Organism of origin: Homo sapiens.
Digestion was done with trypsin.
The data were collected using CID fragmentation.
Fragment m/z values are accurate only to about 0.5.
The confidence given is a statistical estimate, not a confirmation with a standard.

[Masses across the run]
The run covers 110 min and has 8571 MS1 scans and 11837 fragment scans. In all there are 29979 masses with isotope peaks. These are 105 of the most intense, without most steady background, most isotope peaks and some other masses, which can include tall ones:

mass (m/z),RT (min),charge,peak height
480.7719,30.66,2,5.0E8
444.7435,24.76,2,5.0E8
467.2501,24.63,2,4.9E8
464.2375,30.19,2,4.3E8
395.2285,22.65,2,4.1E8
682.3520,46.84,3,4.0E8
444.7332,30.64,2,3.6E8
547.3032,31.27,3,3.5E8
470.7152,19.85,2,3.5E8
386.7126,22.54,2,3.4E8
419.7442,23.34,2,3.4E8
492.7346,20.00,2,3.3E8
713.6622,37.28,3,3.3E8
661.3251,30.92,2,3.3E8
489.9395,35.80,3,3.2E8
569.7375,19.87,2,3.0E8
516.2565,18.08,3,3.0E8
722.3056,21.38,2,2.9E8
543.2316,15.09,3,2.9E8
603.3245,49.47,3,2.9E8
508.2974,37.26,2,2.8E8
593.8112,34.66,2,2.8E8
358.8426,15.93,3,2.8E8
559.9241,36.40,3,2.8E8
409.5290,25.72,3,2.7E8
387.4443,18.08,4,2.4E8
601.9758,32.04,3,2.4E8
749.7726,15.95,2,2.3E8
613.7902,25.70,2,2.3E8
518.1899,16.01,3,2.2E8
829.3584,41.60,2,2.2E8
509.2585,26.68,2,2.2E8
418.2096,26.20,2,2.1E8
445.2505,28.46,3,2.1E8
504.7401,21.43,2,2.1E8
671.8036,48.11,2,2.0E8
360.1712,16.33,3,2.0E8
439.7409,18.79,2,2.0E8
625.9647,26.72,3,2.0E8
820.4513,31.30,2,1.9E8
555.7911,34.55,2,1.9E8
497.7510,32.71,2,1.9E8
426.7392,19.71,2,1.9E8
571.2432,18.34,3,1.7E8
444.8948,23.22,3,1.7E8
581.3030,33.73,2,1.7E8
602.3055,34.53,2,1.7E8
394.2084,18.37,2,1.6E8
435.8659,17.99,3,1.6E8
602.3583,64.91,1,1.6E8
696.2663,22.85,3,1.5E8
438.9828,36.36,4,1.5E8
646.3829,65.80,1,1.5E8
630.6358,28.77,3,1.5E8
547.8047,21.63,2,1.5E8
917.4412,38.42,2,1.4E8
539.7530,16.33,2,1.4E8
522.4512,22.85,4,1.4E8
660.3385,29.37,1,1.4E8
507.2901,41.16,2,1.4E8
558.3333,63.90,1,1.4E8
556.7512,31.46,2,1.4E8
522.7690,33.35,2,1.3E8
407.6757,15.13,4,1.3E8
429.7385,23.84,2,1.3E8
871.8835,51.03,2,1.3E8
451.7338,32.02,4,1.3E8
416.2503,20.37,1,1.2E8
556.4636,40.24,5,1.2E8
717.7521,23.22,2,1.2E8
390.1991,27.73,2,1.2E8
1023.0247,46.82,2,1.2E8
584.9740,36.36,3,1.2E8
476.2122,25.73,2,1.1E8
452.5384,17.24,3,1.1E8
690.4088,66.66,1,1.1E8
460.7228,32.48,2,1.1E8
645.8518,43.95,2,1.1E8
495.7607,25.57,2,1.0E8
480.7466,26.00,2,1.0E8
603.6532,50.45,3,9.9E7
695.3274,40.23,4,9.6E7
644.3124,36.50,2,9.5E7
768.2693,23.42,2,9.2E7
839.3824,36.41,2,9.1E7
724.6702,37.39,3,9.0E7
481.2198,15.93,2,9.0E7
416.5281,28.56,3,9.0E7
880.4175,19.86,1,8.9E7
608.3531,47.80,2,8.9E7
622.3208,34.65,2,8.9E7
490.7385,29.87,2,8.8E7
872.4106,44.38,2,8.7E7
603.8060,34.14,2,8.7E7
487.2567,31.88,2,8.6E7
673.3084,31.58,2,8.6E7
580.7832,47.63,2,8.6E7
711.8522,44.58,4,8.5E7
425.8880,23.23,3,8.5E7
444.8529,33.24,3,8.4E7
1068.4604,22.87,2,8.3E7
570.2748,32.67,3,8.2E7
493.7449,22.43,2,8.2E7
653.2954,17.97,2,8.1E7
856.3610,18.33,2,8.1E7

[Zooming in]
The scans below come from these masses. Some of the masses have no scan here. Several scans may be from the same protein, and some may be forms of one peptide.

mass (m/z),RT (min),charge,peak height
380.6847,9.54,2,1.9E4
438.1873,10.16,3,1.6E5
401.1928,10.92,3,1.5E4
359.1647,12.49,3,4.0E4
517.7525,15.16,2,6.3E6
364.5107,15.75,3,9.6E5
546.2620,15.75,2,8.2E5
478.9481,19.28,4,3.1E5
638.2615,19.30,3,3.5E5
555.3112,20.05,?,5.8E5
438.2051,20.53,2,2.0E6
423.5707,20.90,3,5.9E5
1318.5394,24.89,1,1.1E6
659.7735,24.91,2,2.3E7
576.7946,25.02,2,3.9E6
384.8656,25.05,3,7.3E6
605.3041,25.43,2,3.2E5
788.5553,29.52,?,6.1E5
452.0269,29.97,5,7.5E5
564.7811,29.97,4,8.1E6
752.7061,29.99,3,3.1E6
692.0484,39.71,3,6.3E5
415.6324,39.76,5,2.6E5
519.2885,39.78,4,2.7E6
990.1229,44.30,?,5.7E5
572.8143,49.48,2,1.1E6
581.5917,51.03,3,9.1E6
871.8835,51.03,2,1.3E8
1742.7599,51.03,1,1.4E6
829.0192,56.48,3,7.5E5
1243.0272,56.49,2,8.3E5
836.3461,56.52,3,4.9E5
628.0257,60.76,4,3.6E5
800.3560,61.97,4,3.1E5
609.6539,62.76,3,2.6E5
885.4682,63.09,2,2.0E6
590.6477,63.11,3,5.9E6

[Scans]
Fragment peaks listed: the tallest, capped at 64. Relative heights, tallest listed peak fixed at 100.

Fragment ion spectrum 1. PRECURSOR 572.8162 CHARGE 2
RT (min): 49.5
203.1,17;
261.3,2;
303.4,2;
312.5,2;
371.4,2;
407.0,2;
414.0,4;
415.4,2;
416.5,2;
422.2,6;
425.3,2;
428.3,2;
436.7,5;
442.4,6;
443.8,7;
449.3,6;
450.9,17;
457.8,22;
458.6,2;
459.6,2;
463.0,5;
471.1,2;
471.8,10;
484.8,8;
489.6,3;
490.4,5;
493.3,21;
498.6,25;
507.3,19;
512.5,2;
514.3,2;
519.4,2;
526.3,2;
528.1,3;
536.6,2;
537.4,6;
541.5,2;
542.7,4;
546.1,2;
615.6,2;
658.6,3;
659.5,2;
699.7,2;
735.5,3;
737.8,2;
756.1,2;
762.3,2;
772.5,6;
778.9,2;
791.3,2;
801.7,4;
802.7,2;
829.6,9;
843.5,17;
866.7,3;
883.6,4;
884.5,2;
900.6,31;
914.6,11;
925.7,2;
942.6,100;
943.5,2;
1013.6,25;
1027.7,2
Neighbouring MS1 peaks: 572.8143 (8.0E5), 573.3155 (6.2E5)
Marked peaks:
mz,ion
203.1,y2
261.3,b2
658.6,b5
772.5,b6
843.5,b7
942.6,b8
471.8,b8++
1013.6,b9
914.6,a8
943.5,b8 M+1
Potential peptides:
#1 IFFHLNAVAL (confidence 0.99)
Source protein: Alpha-1B-glycoprotein (A1BG, P04217)

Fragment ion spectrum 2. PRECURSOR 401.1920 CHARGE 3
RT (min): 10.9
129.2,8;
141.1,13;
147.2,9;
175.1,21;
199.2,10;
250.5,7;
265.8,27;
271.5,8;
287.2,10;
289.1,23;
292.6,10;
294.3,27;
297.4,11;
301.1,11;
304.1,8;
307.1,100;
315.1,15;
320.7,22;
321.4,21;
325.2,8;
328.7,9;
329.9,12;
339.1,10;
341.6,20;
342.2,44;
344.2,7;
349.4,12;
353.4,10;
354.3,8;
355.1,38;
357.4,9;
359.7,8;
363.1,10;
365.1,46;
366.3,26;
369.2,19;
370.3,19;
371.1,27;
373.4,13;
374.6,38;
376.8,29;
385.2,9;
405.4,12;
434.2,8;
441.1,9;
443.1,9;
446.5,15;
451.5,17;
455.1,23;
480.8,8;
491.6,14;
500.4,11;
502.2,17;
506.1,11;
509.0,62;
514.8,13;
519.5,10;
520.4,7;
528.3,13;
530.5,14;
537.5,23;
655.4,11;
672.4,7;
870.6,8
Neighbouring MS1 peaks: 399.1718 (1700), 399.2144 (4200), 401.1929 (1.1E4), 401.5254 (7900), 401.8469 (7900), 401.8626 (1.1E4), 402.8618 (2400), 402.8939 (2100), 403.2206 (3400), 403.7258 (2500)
Marked peaks:
mz,ion
147.2,y1
294.3,y2
265.8,y4++
329.9,y5++
451.5,y7++
537.5,y8++
301.1,b2
672.4,b5
405.4,b6++
455.1,b7++
129.2,y1-H2O
528.3,b8++ or y8-H2O++
Potential peptides:
#1 KD(cam)NEQHVFK (confidence 0.25)
#2 (cam)-KDNEQHVFK (confidence 0.25)
#3 K(cam)DNEQHVFK (confidence 0.15)
Same sequence; the site is what is uncertain.
Source protein: Complement factor B (CFB, P00751), if the peptide is right

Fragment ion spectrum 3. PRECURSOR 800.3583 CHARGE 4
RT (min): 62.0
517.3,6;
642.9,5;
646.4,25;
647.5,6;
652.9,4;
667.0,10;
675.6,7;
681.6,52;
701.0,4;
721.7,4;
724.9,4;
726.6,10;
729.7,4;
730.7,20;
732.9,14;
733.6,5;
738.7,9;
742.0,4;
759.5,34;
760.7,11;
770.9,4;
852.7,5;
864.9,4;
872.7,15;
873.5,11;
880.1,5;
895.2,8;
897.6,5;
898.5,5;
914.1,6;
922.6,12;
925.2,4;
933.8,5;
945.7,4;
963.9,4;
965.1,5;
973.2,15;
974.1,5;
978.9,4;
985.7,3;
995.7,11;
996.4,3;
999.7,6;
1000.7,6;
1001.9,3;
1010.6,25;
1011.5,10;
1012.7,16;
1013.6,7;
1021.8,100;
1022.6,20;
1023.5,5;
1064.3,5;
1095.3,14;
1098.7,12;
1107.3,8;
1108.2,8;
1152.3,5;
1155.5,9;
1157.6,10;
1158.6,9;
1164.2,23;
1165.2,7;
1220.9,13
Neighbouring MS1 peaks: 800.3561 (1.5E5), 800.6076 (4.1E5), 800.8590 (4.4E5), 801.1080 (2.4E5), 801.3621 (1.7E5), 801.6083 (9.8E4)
Marked peaks:
mz,ion
517.3,y4
646.4,y5
759.5,y6
985.7,y8
922.6,y15++
973.2,y16++
1021.8,y17++
1095.3,y18++
995.7,y24+++
897.6,b7
1010.6,b8
1157.6,b9
1164.2,b19++
1220.9,b20++
1012.7,y17-H2O++
1098.7,b18-H2O++
872.7,y7 or y14++
647.5,y5 M+1
760.7,y6 M+1
1011.5,b8 M+1
1158.6,b9 M+1
Potential peptides:
#1 DVDKEFYLFPTVFDENESLLLEDNIR and a potassium ion in place of a proton (+37.956 Da), position not fixed by the fragments (confidence 0.90)
Source protein: Ceruloplasmin (CP, P00450)

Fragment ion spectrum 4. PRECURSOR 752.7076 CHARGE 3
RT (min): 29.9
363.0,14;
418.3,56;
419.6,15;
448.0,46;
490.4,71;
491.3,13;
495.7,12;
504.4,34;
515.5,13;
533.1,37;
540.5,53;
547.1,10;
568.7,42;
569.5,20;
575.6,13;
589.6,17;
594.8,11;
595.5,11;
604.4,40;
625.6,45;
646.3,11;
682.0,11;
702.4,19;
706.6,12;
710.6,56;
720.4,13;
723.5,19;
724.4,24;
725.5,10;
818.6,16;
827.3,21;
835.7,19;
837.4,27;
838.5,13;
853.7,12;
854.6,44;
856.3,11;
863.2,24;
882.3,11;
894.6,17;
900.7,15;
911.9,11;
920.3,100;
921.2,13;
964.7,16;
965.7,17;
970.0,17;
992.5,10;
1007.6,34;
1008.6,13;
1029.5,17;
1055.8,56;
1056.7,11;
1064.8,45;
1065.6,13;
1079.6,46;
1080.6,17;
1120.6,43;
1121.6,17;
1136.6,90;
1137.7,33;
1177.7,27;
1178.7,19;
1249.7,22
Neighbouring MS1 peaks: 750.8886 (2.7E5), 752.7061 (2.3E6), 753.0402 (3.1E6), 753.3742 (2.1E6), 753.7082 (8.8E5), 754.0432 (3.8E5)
Marked peaks:
mz,ion
418.3,y4
533.1,y5
604.4,y6
854.6,y8
1079.6,y10
540.5,y10++
1136.6,y11
568.7,y11++
1249.7,y12
625.6,y12++
682.0,y13++
710.6,y14++
835.7,y16++
964.7,y18++
1064.8,y20++
724.4,b6
363.0,b6++
837.4,b7
894.6,b8
448.0,b8++
1007.6,b9
504.4,b9++
1120.6,b10
1177.7,b11
589.6,b11++
920.3,b17++
1055.8,b20++
853.7,b16-H2O++
725.5,b6 M+1
838.5,b7 M+1
1008.6,b9 M+1
1080.6,y10 M+1
1121.6,b10 M+1
1137.7,y11 M+1
1178.7,b11 M+1
Potential peptides:
#1 KAEEEHLGILGPQLHADVGDK (confidence 0.99)
Source protein: Ceruloplasmin (CP, P00450)

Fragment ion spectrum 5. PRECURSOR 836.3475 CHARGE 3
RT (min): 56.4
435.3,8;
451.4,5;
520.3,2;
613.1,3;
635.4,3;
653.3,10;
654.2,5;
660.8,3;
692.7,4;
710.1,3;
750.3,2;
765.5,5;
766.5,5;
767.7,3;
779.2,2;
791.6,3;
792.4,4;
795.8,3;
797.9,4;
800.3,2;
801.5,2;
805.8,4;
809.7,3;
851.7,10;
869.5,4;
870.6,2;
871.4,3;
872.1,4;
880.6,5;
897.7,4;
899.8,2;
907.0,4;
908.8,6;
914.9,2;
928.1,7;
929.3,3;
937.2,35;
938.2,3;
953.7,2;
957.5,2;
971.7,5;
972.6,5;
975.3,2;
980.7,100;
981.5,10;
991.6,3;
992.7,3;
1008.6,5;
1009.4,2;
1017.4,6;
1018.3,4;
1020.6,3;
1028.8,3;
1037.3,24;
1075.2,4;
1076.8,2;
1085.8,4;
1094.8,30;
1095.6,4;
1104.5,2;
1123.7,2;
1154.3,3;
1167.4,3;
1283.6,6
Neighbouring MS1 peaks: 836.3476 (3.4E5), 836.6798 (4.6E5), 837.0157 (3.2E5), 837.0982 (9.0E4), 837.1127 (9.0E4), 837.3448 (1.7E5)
Marked peaks: nothing assigned
Potential peptides: none found

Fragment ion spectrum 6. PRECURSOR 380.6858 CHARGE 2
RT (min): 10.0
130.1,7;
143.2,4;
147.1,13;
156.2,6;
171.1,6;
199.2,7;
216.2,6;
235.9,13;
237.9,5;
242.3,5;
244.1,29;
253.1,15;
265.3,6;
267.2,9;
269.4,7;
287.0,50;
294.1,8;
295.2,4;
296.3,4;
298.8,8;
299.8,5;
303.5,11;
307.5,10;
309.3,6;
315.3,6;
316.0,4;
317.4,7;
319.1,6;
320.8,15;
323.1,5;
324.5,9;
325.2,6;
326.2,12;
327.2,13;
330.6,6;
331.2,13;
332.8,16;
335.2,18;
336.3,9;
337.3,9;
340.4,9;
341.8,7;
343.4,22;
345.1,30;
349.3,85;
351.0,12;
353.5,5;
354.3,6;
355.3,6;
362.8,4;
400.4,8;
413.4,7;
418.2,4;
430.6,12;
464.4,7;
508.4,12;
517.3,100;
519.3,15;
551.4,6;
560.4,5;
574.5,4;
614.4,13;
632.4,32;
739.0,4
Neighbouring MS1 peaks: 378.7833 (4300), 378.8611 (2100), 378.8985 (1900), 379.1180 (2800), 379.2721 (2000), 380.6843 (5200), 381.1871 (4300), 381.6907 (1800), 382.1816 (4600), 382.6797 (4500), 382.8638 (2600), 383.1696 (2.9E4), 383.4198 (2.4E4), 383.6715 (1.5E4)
Marked peaks:
mz,ion
147.1,y1
343.4,y3
430.6,y4
517.3,y5
632.4,y6
244.1,b2
331.2,b3
418.2,b4
614.4,b6
130.1,y1-NH3
326.2,y3-NH3
413.4,y4-NH3
216.2,a2
Potential peptides:
#1 (cam)-ADSSPVK (confidence 0.70)
Source protein: Immunoglobulin lambda constant 2 (IGLC2, P0DOY2) (or a close relative), if the peptide is right

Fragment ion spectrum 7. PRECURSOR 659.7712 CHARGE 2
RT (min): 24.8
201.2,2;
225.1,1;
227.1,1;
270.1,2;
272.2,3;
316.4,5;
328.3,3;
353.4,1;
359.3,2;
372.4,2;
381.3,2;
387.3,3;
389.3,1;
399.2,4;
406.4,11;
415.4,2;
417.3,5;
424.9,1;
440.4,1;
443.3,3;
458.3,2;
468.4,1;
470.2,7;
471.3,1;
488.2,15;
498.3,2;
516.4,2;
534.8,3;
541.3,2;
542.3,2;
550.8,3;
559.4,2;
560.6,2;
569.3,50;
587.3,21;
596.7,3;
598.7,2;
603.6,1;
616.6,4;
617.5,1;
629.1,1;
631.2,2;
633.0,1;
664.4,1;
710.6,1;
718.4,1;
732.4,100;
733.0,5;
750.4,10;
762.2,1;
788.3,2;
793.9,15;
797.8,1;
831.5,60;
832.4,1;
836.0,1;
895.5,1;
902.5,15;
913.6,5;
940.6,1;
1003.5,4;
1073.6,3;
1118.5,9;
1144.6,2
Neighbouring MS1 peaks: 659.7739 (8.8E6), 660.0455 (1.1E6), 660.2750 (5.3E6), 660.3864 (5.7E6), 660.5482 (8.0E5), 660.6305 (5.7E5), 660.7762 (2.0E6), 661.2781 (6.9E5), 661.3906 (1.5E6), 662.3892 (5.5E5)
Marked peaks:
mz,ion
406.4,y3
569.3,y4
732.4,y5
831.5,y6
902.5,y7
1003.5,y8
1118.5,y9
316.4,b3
417.3,b4
488.2,b5
587.3,b6
750.4,b7
913.6,b8
1073.6,b9
550.8,y9-H2O++
399.2,b4-H2O
470.2,b5-H2O
471.3,b5-H2O M+1
832.4,y6 M+1
Potential peptides:
#1 AEDTAVYYC(cam)AR (confidence 0.99)
Source protein: Immunoglobulin alpha-2 heavy chain (P0DOX2) (or a close relative)

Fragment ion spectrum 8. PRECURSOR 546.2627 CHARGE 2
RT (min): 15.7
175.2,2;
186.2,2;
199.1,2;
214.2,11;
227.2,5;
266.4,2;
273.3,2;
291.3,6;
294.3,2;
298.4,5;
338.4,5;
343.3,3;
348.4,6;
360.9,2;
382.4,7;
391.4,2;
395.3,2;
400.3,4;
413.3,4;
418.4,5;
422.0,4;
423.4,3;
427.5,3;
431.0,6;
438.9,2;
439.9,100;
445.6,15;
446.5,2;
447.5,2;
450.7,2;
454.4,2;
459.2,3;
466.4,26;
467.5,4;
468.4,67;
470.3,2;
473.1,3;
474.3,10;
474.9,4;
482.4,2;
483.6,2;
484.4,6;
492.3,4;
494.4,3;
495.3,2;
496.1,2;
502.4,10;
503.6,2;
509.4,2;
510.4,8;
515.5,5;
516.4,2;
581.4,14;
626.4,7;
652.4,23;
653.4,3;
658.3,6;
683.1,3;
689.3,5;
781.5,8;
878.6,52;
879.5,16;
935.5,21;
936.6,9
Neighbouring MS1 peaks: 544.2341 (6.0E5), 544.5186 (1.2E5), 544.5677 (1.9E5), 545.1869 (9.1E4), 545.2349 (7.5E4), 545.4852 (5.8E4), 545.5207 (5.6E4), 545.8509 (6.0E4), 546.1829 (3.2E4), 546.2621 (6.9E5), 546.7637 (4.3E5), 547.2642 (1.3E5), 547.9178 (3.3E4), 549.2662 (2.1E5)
Marked peaks:
mz,ion
175.2,y1
338.4,y2
466.4,y3
581.4,y4
291.3,y4++
652.4,y5
781.5,y6
878.6,y7
439.9,y7++
935.5,y8
468.4,y8++
214.2,b2
626.4,b6
186.2,a2
467.5,y3 M+1
653.4,y5 M+1
879.5,y7 M+1
936.6,y8 M+1
Potential peptides:
#1 (cam)-VGPEADKYR (confidence 0.85)
Source protein: Fibrinogen gamma chain (FGG, P02679)

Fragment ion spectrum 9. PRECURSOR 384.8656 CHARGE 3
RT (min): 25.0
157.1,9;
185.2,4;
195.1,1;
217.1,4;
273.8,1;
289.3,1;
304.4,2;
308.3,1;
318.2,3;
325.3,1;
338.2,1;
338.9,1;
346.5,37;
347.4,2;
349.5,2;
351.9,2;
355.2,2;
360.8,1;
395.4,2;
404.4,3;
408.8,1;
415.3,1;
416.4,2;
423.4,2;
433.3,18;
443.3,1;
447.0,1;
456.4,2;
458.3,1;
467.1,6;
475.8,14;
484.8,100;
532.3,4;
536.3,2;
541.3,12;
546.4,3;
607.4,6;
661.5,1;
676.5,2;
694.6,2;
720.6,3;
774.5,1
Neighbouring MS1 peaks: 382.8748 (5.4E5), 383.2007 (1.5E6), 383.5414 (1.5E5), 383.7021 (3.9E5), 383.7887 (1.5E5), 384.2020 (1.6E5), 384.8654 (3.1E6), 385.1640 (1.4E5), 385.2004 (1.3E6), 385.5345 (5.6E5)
Marked peaks:
mz,ion
433.3,y4
217.1,y4++
546.4,y5
484.8,y9++
541.3,y10++
185.2,b2
607.4,b6
720.6,b7
404.4,b8++
475.8,y9-H2O++
532.3,y10-H2O++
157.1,a2 or y1-H2O
Potential peptides:
#1 ALGHLDLSGNR (confidence 0.99)
Source protein: Leucine-rich alpha-2-glycoprotein (LRG1, P02750)

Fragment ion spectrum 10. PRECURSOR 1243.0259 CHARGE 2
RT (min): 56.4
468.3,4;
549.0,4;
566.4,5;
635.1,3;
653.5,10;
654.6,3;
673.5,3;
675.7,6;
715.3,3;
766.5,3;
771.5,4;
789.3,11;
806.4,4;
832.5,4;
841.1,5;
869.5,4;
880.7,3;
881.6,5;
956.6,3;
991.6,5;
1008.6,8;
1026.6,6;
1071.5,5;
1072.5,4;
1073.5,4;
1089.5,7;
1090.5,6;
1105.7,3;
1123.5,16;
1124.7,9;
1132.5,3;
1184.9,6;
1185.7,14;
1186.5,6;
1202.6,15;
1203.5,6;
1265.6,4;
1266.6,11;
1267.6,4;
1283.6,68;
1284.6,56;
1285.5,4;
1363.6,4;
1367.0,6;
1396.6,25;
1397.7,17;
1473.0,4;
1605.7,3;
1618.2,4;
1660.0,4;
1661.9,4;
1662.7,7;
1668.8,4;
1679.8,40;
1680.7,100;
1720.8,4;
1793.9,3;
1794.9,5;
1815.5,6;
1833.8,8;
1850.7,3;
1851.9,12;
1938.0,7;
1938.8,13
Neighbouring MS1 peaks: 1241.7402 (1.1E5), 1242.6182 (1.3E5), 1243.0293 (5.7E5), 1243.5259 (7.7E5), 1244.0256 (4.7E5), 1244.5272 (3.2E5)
Marked peaks:
mz,ion
566.4,y4
653.5,y5
766.5,y6
1008.6,y8
1123.5,y9
1283.6,y10
1396.6,y11
1679.8,y13
1793.9,y14
1850.7,y15
1938.0,y16
1185.7,y20++
806.4,b8
1089.5,b10
1202.6,b11
1605.7,b14
991.6,y8-NH3
1265.6,y10-H2O
1266.6,y10-NH3
1661.9,y13-H2O
1662.7,y13-NH3
1833.8,y15-NH3
789.3,b8-NH3
1071.5,b10-H2O
654.6,y5 M+1
1090.5,b10 M+1
1124.7,y9 M+1
1203.5,b11 M+1
1267.6,y10-NH3 M+1
1284.6,y10 M+1
1397.7,y11 M+1
Potential peptides:
#1 DGFDISGNPWIC(cam)DQNLSDLYR (confidence 0.99)
Source protein: Leucine-rich alpha-2-glycoprotein (LRG1, P02750)

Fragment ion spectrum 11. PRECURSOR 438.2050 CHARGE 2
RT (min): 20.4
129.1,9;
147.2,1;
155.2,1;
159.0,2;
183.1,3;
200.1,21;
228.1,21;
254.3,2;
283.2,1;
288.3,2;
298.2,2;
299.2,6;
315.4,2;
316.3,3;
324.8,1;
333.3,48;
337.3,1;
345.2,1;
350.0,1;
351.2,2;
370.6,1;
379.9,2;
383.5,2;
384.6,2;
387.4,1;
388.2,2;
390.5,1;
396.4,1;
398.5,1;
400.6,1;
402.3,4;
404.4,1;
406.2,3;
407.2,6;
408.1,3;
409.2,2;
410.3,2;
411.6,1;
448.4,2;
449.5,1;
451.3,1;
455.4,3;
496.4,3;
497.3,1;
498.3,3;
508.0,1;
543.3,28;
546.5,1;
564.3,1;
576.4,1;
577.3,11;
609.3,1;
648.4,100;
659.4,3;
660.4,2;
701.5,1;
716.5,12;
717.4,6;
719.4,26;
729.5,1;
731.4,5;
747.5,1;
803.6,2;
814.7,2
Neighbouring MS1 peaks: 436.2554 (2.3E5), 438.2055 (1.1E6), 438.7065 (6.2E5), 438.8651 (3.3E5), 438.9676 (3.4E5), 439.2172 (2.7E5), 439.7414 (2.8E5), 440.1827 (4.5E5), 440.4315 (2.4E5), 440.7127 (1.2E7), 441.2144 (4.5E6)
Marked peaks: nothing assigned
Potential peptides: unassigned

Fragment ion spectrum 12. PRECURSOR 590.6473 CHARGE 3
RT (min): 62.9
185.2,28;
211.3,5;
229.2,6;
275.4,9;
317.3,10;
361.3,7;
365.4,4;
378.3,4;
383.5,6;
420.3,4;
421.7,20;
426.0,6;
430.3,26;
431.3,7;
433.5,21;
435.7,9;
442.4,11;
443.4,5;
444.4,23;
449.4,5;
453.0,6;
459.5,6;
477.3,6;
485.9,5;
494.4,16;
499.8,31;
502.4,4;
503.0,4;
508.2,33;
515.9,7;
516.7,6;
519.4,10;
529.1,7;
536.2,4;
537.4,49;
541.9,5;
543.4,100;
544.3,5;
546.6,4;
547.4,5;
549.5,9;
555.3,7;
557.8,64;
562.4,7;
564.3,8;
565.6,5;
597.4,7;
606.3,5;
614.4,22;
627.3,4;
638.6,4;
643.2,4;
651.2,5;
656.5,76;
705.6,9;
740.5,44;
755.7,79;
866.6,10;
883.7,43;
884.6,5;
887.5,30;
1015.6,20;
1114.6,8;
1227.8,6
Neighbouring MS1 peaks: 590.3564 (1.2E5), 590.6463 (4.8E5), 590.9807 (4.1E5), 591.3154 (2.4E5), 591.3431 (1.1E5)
Marked peaks:
mz,ion
543.4,y4
656.5,y5
755.7,y6
378.3,y6++
883.7,y7
442.4,y7++
515.9,y8++
627.3,b5
740.5,b6
887.5,b7
444.4,b7++
1015.6,b8
508.2,b8++
1114.6,b9
557.8,b9++
1227.8,b10
614.4,b10++
638.6,y5-H2O
866.6,y7-NH3
435.7,b7-H2O++ or b7-NH3++
544.3,y4 M+1
884.6,y7 M+1
Potential peptides:
#1 DFHINLFQVLPWLK (confidence 0.90)
Source protein: Complement factor B (CFB, P00751)

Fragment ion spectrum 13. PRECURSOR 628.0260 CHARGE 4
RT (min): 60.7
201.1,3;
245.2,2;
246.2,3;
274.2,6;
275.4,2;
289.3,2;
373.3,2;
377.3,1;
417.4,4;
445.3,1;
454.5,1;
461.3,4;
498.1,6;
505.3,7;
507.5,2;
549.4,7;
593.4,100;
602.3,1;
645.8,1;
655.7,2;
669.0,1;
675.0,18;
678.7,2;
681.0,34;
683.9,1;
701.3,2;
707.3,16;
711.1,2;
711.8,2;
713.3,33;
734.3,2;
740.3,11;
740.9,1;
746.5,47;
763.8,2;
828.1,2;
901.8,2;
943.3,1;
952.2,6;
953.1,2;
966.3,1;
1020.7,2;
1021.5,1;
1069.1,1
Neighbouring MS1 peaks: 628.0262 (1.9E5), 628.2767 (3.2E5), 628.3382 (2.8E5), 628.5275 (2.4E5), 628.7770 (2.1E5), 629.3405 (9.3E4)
Marked peaks:
mz,ion
1020.7,y18++
274.2,b2
246.2,a2
Potential peptides:
#1 SWVPHTFESELSDPVELLVAES with a calcium ion in place of two protons (+37.947 Da) (unlocalised) (confidence 0.40)
Source protein: Alpha-1B-glycoprotein (A1BG, P04217), if the peptide is right

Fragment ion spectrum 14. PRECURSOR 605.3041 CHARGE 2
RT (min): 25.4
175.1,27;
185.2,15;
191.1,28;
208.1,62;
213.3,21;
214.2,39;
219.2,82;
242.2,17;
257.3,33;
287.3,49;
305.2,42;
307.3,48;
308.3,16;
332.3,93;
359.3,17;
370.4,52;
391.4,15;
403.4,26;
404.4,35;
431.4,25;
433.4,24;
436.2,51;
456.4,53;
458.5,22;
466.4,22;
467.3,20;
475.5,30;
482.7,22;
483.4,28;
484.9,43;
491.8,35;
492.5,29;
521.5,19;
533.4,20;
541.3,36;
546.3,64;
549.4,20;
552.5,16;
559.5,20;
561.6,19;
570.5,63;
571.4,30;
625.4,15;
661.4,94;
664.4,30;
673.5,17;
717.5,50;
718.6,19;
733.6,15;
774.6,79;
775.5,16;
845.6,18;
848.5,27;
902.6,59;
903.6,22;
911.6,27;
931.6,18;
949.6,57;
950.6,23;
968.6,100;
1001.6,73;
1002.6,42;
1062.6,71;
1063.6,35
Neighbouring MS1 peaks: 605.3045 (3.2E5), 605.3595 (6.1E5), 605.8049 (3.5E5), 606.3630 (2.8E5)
Relative to scan 9, the neutral mass is about 57.02 Da heavier. Shared peaks include scan 9's y4, y5, y9++ and y10++. Shifted by that mass: scan 9's b2 to 242.2, b6 to 664.4.
Marked peaks:
mz,ion
175.1,y1
433.4,y4
546.3,y5
661.4,y6
774.6,y7
911.6,y8
456.4,y8++
968.6,y9
484.9,y9++
541.3,y10++
242.2,b2
436.2,b4
549.4,b5
664.4,b6
214.2,a2
775.5,y7 M+1
Potential peptides:
#1 (cam)-ALGHLDLSGNR (confidence 0.90)
Source protein: Leucine-rich alpha-2-glycoprotein (LRG1, P02750)

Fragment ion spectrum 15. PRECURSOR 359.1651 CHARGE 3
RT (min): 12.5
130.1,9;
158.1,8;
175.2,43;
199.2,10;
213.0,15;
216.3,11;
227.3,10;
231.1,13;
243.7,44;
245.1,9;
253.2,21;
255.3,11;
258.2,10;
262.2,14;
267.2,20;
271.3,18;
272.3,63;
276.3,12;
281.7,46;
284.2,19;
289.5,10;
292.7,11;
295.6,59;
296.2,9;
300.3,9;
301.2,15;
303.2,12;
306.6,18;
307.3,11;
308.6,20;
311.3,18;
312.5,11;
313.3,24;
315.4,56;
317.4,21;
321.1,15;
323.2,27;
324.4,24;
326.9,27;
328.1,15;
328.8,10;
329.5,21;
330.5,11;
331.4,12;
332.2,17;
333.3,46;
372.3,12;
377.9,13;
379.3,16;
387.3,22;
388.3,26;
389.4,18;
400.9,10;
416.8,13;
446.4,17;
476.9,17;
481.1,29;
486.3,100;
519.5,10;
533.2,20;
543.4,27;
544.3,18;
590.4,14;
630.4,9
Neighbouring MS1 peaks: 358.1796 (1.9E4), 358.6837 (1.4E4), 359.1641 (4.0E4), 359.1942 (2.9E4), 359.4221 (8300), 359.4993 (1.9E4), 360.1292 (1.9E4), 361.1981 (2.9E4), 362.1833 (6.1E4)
Marked peaks:
mz,ion
276.3,y2
486.3,y4
243.7,y4++
388.3,y6++
301.2,b2
295.6,b4++
400.9,b6++
Potential peptides:
#1 DK(cam)C(cam)EPLEK (confidence 0.20)
#2 (cam)-DKC(cam)EPLEK (confidence 0.20)
#3 D(cam)KC(cam)EPLEK (confidence 0.10)
Same sequence; the site is what is uncertain.
Source protein: Alpha-1-acid glycoprotein 1 (ORM1, P02763) (or a close relative), if the peptide is right

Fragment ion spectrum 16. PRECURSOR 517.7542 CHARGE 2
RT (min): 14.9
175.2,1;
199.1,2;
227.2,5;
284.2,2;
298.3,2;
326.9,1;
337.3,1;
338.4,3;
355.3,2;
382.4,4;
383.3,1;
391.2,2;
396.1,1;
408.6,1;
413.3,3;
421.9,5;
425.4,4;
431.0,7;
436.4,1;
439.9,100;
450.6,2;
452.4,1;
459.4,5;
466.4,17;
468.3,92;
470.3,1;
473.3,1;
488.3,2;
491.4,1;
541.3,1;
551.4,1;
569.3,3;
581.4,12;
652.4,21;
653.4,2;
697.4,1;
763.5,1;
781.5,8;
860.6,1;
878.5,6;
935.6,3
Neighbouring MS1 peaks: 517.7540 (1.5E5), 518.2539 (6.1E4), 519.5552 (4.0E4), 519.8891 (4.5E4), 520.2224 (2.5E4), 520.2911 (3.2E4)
Compared with scan 8, the neutral mass is about 57.02 Da lighter. The peaks in common include that scan's y3, y4, y5, y6, y7, y7++, y8 and y8++. Shifted by that mass: that scan's b6 to 569.3.
Marked peaks:
mz,ion
175.2,y1
338.4,y2
466.4,y3
581.4,y4
652.4,y5
781.5,y6
391.2,y6++
878.5,y7
439.9,y7++
935.6,y8
468.3,y8++
569.3,b6
697.4,b7
382.4,y6-H2O++
459.4,y8-H2O++
653.4,y5 M+1
Potential peptides:
#1 VGPEADKYR (confidence 0.99)
Source protein: Fibrinogen gamma chain (FGG, P02679)

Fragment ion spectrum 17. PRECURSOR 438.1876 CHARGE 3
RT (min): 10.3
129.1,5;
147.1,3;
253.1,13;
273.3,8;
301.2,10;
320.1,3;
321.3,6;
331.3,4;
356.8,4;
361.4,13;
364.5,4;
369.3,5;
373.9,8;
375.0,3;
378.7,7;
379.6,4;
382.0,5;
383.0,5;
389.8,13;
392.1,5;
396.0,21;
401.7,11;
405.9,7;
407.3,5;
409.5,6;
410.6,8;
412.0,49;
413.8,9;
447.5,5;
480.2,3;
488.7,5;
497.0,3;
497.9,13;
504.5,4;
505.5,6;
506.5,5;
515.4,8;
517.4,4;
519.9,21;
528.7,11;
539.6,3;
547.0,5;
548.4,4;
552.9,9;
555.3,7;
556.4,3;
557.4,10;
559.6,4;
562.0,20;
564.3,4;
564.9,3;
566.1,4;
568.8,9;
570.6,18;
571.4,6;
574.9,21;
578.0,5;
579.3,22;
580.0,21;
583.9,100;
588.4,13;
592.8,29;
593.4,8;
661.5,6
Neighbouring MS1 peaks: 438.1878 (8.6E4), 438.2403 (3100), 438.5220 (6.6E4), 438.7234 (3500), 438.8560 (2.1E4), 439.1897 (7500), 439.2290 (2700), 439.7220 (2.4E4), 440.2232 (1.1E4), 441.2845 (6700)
Marked peaks:
mz,ion
147.1,y1
528.7,y9++
592.8,y10++
412.0,b7++
583.9,b10++
574.9,b10-H2O++
396.0,y7++ or y10+++
519.9,b9++ or y9-H2O++
Potential peptides:
#1 QQHQQGDESQK (confidence 0.30)
Source protein: Semaphorin-3C (SEMA3C, Q99985), if the peptide is right

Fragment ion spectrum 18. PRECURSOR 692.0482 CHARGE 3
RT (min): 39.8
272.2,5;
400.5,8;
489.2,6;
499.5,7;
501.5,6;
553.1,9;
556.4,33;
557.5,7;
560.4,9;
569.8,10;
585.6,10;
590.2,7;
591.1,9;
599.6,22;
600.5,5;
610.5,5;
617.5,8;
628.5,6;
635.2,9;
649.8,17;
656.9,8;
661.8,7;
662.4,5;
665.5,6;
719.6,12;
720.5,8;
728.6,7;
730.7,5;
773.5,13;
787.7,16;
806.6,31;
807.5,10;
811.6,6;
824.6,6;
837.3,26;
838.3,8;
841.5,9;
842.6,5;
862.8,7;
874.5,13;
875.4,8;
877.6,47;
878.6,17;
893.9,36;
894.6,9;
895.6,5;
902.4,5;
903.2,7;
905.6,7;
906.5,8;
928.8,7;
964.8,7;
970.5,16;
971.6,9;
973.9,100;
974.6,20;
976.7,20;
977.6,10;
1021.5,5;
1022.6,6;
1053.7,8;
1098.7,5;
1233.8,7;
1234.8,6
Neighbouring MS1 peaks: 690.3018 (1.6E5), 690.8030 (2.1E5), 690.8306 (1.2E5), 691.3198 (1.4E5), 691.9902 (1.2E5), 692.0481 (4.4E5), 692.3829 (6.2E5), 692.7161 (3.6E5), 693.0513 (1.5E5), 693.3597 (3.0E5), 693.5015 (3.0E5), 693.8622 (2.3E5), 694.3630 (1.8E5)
Marked peaks:
mz,ion
400.5,y3
499.5,y4
556.4,y5
719.6,y6
806.6,y7
877.6,y8
976.7,y9
553.1,y10++
1233.8,y11
617.5,y11++
730.7,y13++
787.7,y14++
837.3,y15++
893.9,y16++
973.9,y17++
649.8,y17+++
501.5,b4
728.6,b6
841.5,b7
970.5,b8
1098.7,b9
599.6,b10++
635.2,b11++
824.6,b7-NH3
557.5,y5 M+1
807.5,y7 M+1
842.6,b7 M+1
878.6,y8 M+1
971.6,b8 M+1
977.6,y9 M+1
1234.8,y11 M+1
Potential peptides:
#1 KC(cam)LVNLIEKVASYGVKPR (confidence 0.99)
Source protein: Complement factor B (CFB, P00751)

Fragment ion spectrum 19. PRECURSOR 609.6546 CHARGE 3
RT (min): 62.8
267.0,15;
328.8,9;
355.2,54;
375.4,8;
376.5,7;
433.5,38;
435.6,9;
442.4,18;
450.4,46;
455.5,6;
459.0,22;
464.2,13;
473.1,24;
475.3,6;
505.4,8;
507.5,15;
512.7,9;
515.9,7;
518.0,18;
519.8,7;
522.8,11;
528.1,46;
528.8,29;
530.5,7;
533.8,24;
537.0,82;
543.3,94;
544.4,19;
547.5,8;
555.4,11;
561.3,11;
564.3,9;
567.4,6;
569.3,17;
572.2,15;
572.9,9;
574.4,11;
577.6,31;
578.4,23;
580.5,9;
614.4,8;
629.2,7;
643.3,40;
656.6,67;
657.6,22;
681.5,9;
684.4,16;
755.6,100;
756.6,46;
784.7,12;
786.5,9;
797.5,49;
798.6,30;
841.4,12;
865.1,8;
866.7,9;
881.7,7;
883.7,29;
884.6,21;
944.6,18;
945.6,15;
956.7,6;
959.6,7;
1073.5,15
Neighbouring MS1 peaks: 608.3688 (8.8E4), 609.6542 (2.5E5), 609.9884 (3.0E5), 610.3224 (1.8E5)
Marked peaks:
mz,ion
543.3,y4
656.6,y5
328.8,y5++
755.6,y6
883.7,y7
442.4,y7++
515.9,y8++
684.4,b5
797.5,b6
944.6,b7
473.1,b7++
537.0,b8++
643.3,b10++
784.7,b12++
528.1,b8-H2O++
577.6,b9-H2O++
544.4,y4 M+1
657.6,y5 M+1
756.6,y6 M+1
798.6,b6 M+1
Potential peptides:
#1 DFH(cam)INLFQVLPWLK (confidence 0.35)
#2 (cam)-DFHINLFQVLPWLK (confidence 0.25)
#3 D(cam)FHINLFQVLPWLK (confidence 0.10)
Same sequence; the site is what is uncertain.
Source protein: Complement factor B (CFB, P00751), if the peptide is right

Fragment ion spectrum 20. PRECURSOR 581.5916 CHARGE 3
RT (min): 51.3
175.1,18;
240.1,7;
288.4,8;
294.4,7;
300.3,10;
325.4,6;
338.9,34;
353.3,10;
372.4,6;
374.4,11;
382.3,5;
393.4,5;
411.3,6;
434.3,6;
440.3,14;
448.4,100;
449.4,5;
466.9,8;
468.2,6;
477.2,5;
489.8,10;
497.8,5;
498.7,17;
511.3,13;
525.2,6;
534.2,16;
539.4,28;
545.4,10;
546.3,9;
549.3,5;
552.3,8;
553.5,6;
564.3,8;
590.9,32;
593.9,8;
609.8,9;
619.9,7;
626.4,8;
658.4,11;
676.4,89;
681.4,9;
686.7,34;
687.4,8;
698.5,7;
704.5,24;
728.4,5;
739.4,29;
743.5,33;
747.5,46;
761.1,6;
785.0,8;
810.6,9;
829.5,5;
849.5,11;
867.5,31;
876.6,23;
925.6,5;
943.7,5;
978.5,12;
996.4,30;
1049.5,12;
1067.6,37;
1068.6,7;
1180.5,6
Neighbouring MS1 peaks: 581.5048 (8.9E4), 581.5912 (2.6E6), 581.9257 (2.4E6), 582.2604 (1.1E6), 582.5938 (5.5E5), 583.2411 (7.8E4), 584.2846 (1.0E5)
Marked peaks:
mz,ion
175.1,y1
288.4,y2
448.4,y3
676.4,y5
338.9,y5++
747.5,y6
374.4,y6++
876.6,y7
593.9,y9++
686.7,y11++
743.5,y12++
704.5,b6
867.5,b7
434.3,b7++
996.4,b8
498.7,b8++
1067.6,b9
534.2,b9++
1180.5,b10
590.9,b10++
728.4,b12++
785.0,b13++
545.4,y4-H2O
353.3,b3-H2O
411.3,b4-NH3
539.4,b5-H2O
849.5,b7-H2O
489.8,b8-H2O++
658.4,y10++ or y5-H2O
449.4,y3 M+1
1068.6,b9 M+1
Potential peptides:
#1 EQLGEFYEALDC(cam)LR (confidence 0.99)
Source protein: Alpha-1-acid glycoprotein 1 (ORM1, P02763)

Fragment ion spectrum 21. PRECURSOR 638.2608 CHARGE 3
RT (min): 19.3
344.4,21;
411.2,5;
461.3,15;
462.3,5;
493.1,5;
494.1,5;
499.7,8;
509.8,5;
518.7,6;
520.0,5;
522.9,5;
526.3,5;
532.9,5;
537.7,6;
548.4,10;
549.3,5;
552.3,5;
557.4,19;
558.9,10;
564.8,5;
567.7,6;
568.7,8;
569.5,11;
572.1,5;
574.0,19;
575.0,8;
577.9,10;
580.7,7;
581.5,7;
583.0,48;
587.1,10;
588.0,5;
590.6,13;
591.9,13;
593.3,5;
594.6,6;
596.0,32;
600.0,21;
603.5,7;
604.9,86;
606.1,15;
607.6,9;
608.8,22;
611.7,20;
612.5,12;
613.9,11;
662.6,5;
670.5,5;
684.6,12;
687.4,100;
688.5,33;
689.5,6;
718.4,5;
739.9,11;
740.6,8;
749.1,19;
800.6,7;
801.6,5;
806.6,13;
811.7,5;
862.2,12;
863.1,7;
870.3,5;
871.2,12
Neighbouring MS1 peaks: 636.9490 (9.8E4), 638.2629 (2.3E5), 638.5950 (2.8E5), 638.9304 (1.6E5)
Marked peaks:
mz,ion
461.3,y4
590.6,y5
687.4,y6
344.4,y6++
800.6,y7
684.6,y12++
749.1,y13++
806.6,y14++
871.2,y15++
557.4,b10++
613.9,b11++
548.4,b10-H2O++
604.9,b11-H2O++
462.3,y4 M+1
688.5,y6 M+1
Potential peptides:
#1 ATEDEGSEQKIPEATNR + a calcium ion in place of two protons (+37.947 Da) (site open) (confidence 0.90)
Source protein: Antithrombin-III (SERPINC1, P01008)

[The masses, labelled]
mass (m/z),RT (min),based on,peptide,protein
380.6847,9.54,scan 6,(cam)-ADSSPVK (uncertain),"IGLC2 (or a close relative), if the peptide is right"
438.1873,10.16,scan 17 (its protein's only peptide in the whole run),QQHQQGDESQK (only a guess),"SEMA3C, if the peptide is right (rests on one peptide)"
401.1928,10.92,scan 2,KD(cam)NEQHVFK (only a guess),"CFB, if the peptide is right"
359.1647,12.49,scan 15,DK(cam)C(cam)EPLEK (only a guess),"ORM1 (or a close relative), if the peptide is right"
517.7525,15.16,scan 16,VGPEADKYR,FGG
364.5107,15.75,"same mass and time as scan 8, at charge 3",(cam)-VGPEADKYR,FGG
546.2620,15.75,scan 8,(cam)-VGPEADKYR,FGG
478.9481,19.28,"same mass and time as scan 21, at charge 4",ATEDEGSEQKIPEATNR with a calcium ion in place of two protons (+37.947 Da) (unlocalised),SERPINC1
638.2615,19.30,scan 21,ATEDEGSEQKIPEATNR + a calcium ion in place of two protons (+37.947 Da) (site open),SERPINC1
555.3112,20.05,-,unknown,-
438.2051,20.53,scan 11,unknown,-
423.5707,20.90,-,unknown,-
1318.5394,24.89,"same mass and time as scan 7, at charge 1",AEDTAVYYC(cam)AR,Immunoglobulin alpha-2 heavy chain (P0DOX2) (or a close relative)
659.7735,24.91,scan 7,AEDTAVYYC(cam)AR,Immunoglobulin alpha-2 heavy chain (P0DOX2) (or a close relative)
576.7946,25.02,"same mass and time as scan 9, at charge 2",ALGHLDLSGNR,LRG1
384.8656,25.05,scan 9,ALGHLDLSGNR,LRG1
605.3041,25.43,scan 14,(cam)-ALGHLDLSGNR,LRG1
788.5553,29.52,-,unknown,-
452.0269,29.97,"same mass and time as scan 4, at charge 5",KAEEEHLGILGPQLHADVGDK,CP
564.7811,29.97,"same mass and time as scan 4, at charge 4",KAEEEHLGILGPQLHADVGDK,CP
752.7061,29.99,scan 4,KAEEEHLGILGPQLHADVGDK,CP
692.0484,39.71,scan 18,KC(cam)LVNLIEKVASYGVKPR,CFB
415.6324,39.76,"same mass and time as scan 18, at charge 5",KC(cam)LVNLIEKVASYGVKPR,CFB
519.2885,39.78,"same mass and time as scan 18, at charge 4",KC(cam)LVNLIEKVASYGVKPR,CFB
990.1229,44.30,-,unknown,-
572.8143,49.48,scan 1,IFFHLNAVAL,A1BG
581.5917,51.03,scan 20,EQLGEFYEALDC(cam)LR,ORM1
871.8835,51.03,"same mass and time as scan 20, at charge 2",EQLGEFYEALDC(cam)LR,ORM1
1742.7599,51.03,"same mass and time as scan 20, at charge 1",EQLGEFYEALDC(cam)LR,ORM1
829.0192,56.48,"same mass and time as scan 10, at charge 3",DGFDISGNPWIC(cam)DQNLSDLYR,LRG1
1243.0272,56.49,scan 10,DGFDISGNPWIC(cam)DQNLSDLYR,LRG1
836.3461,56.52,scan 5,unknown,-
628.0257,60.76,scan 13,"SWVPHTFESELSDPVELLVAES and a calcium ion in place of two protons (+37.947 Da), position not fixed by the fragments (only a guess)","A1BG, if the peptide is right"
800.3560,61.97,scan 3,"DVDKEFYLFPTVFDENESLLLEDNIR and a potassium ion in place of a proton (+37.956 Da), position not fixed by the fragments",CP
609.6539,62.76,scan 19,DFH(cam)INLFQVLPWLK (only a guess),"CFB, if the peptide is right"
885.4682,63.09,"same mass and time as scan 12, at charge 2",DFHINLFQVLPWLK,CFB
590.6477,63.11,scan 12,DFHINLFQVLPWLK,CFB

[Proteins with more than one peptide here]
- Scans 3 and 4: 2 peptides of Ceruloplasmin (CP, P00450). These scans cover residues 573-598 and 799-819 of its 1065 residues.
- Scans 9, 10 and 14: 2 peptides of Leucine-rich alpha-2-glycoprotein (LRG1, P02750). These scans cover residues 165-175 and 292-312 of its 347 residues.
- Scans 12 and 18: 2 peptides of Complement factor B (CFB, P00751). These scans cover residues 291-308 and 740-753 of its 764 residues. Scans 2 and 19 may belong here too.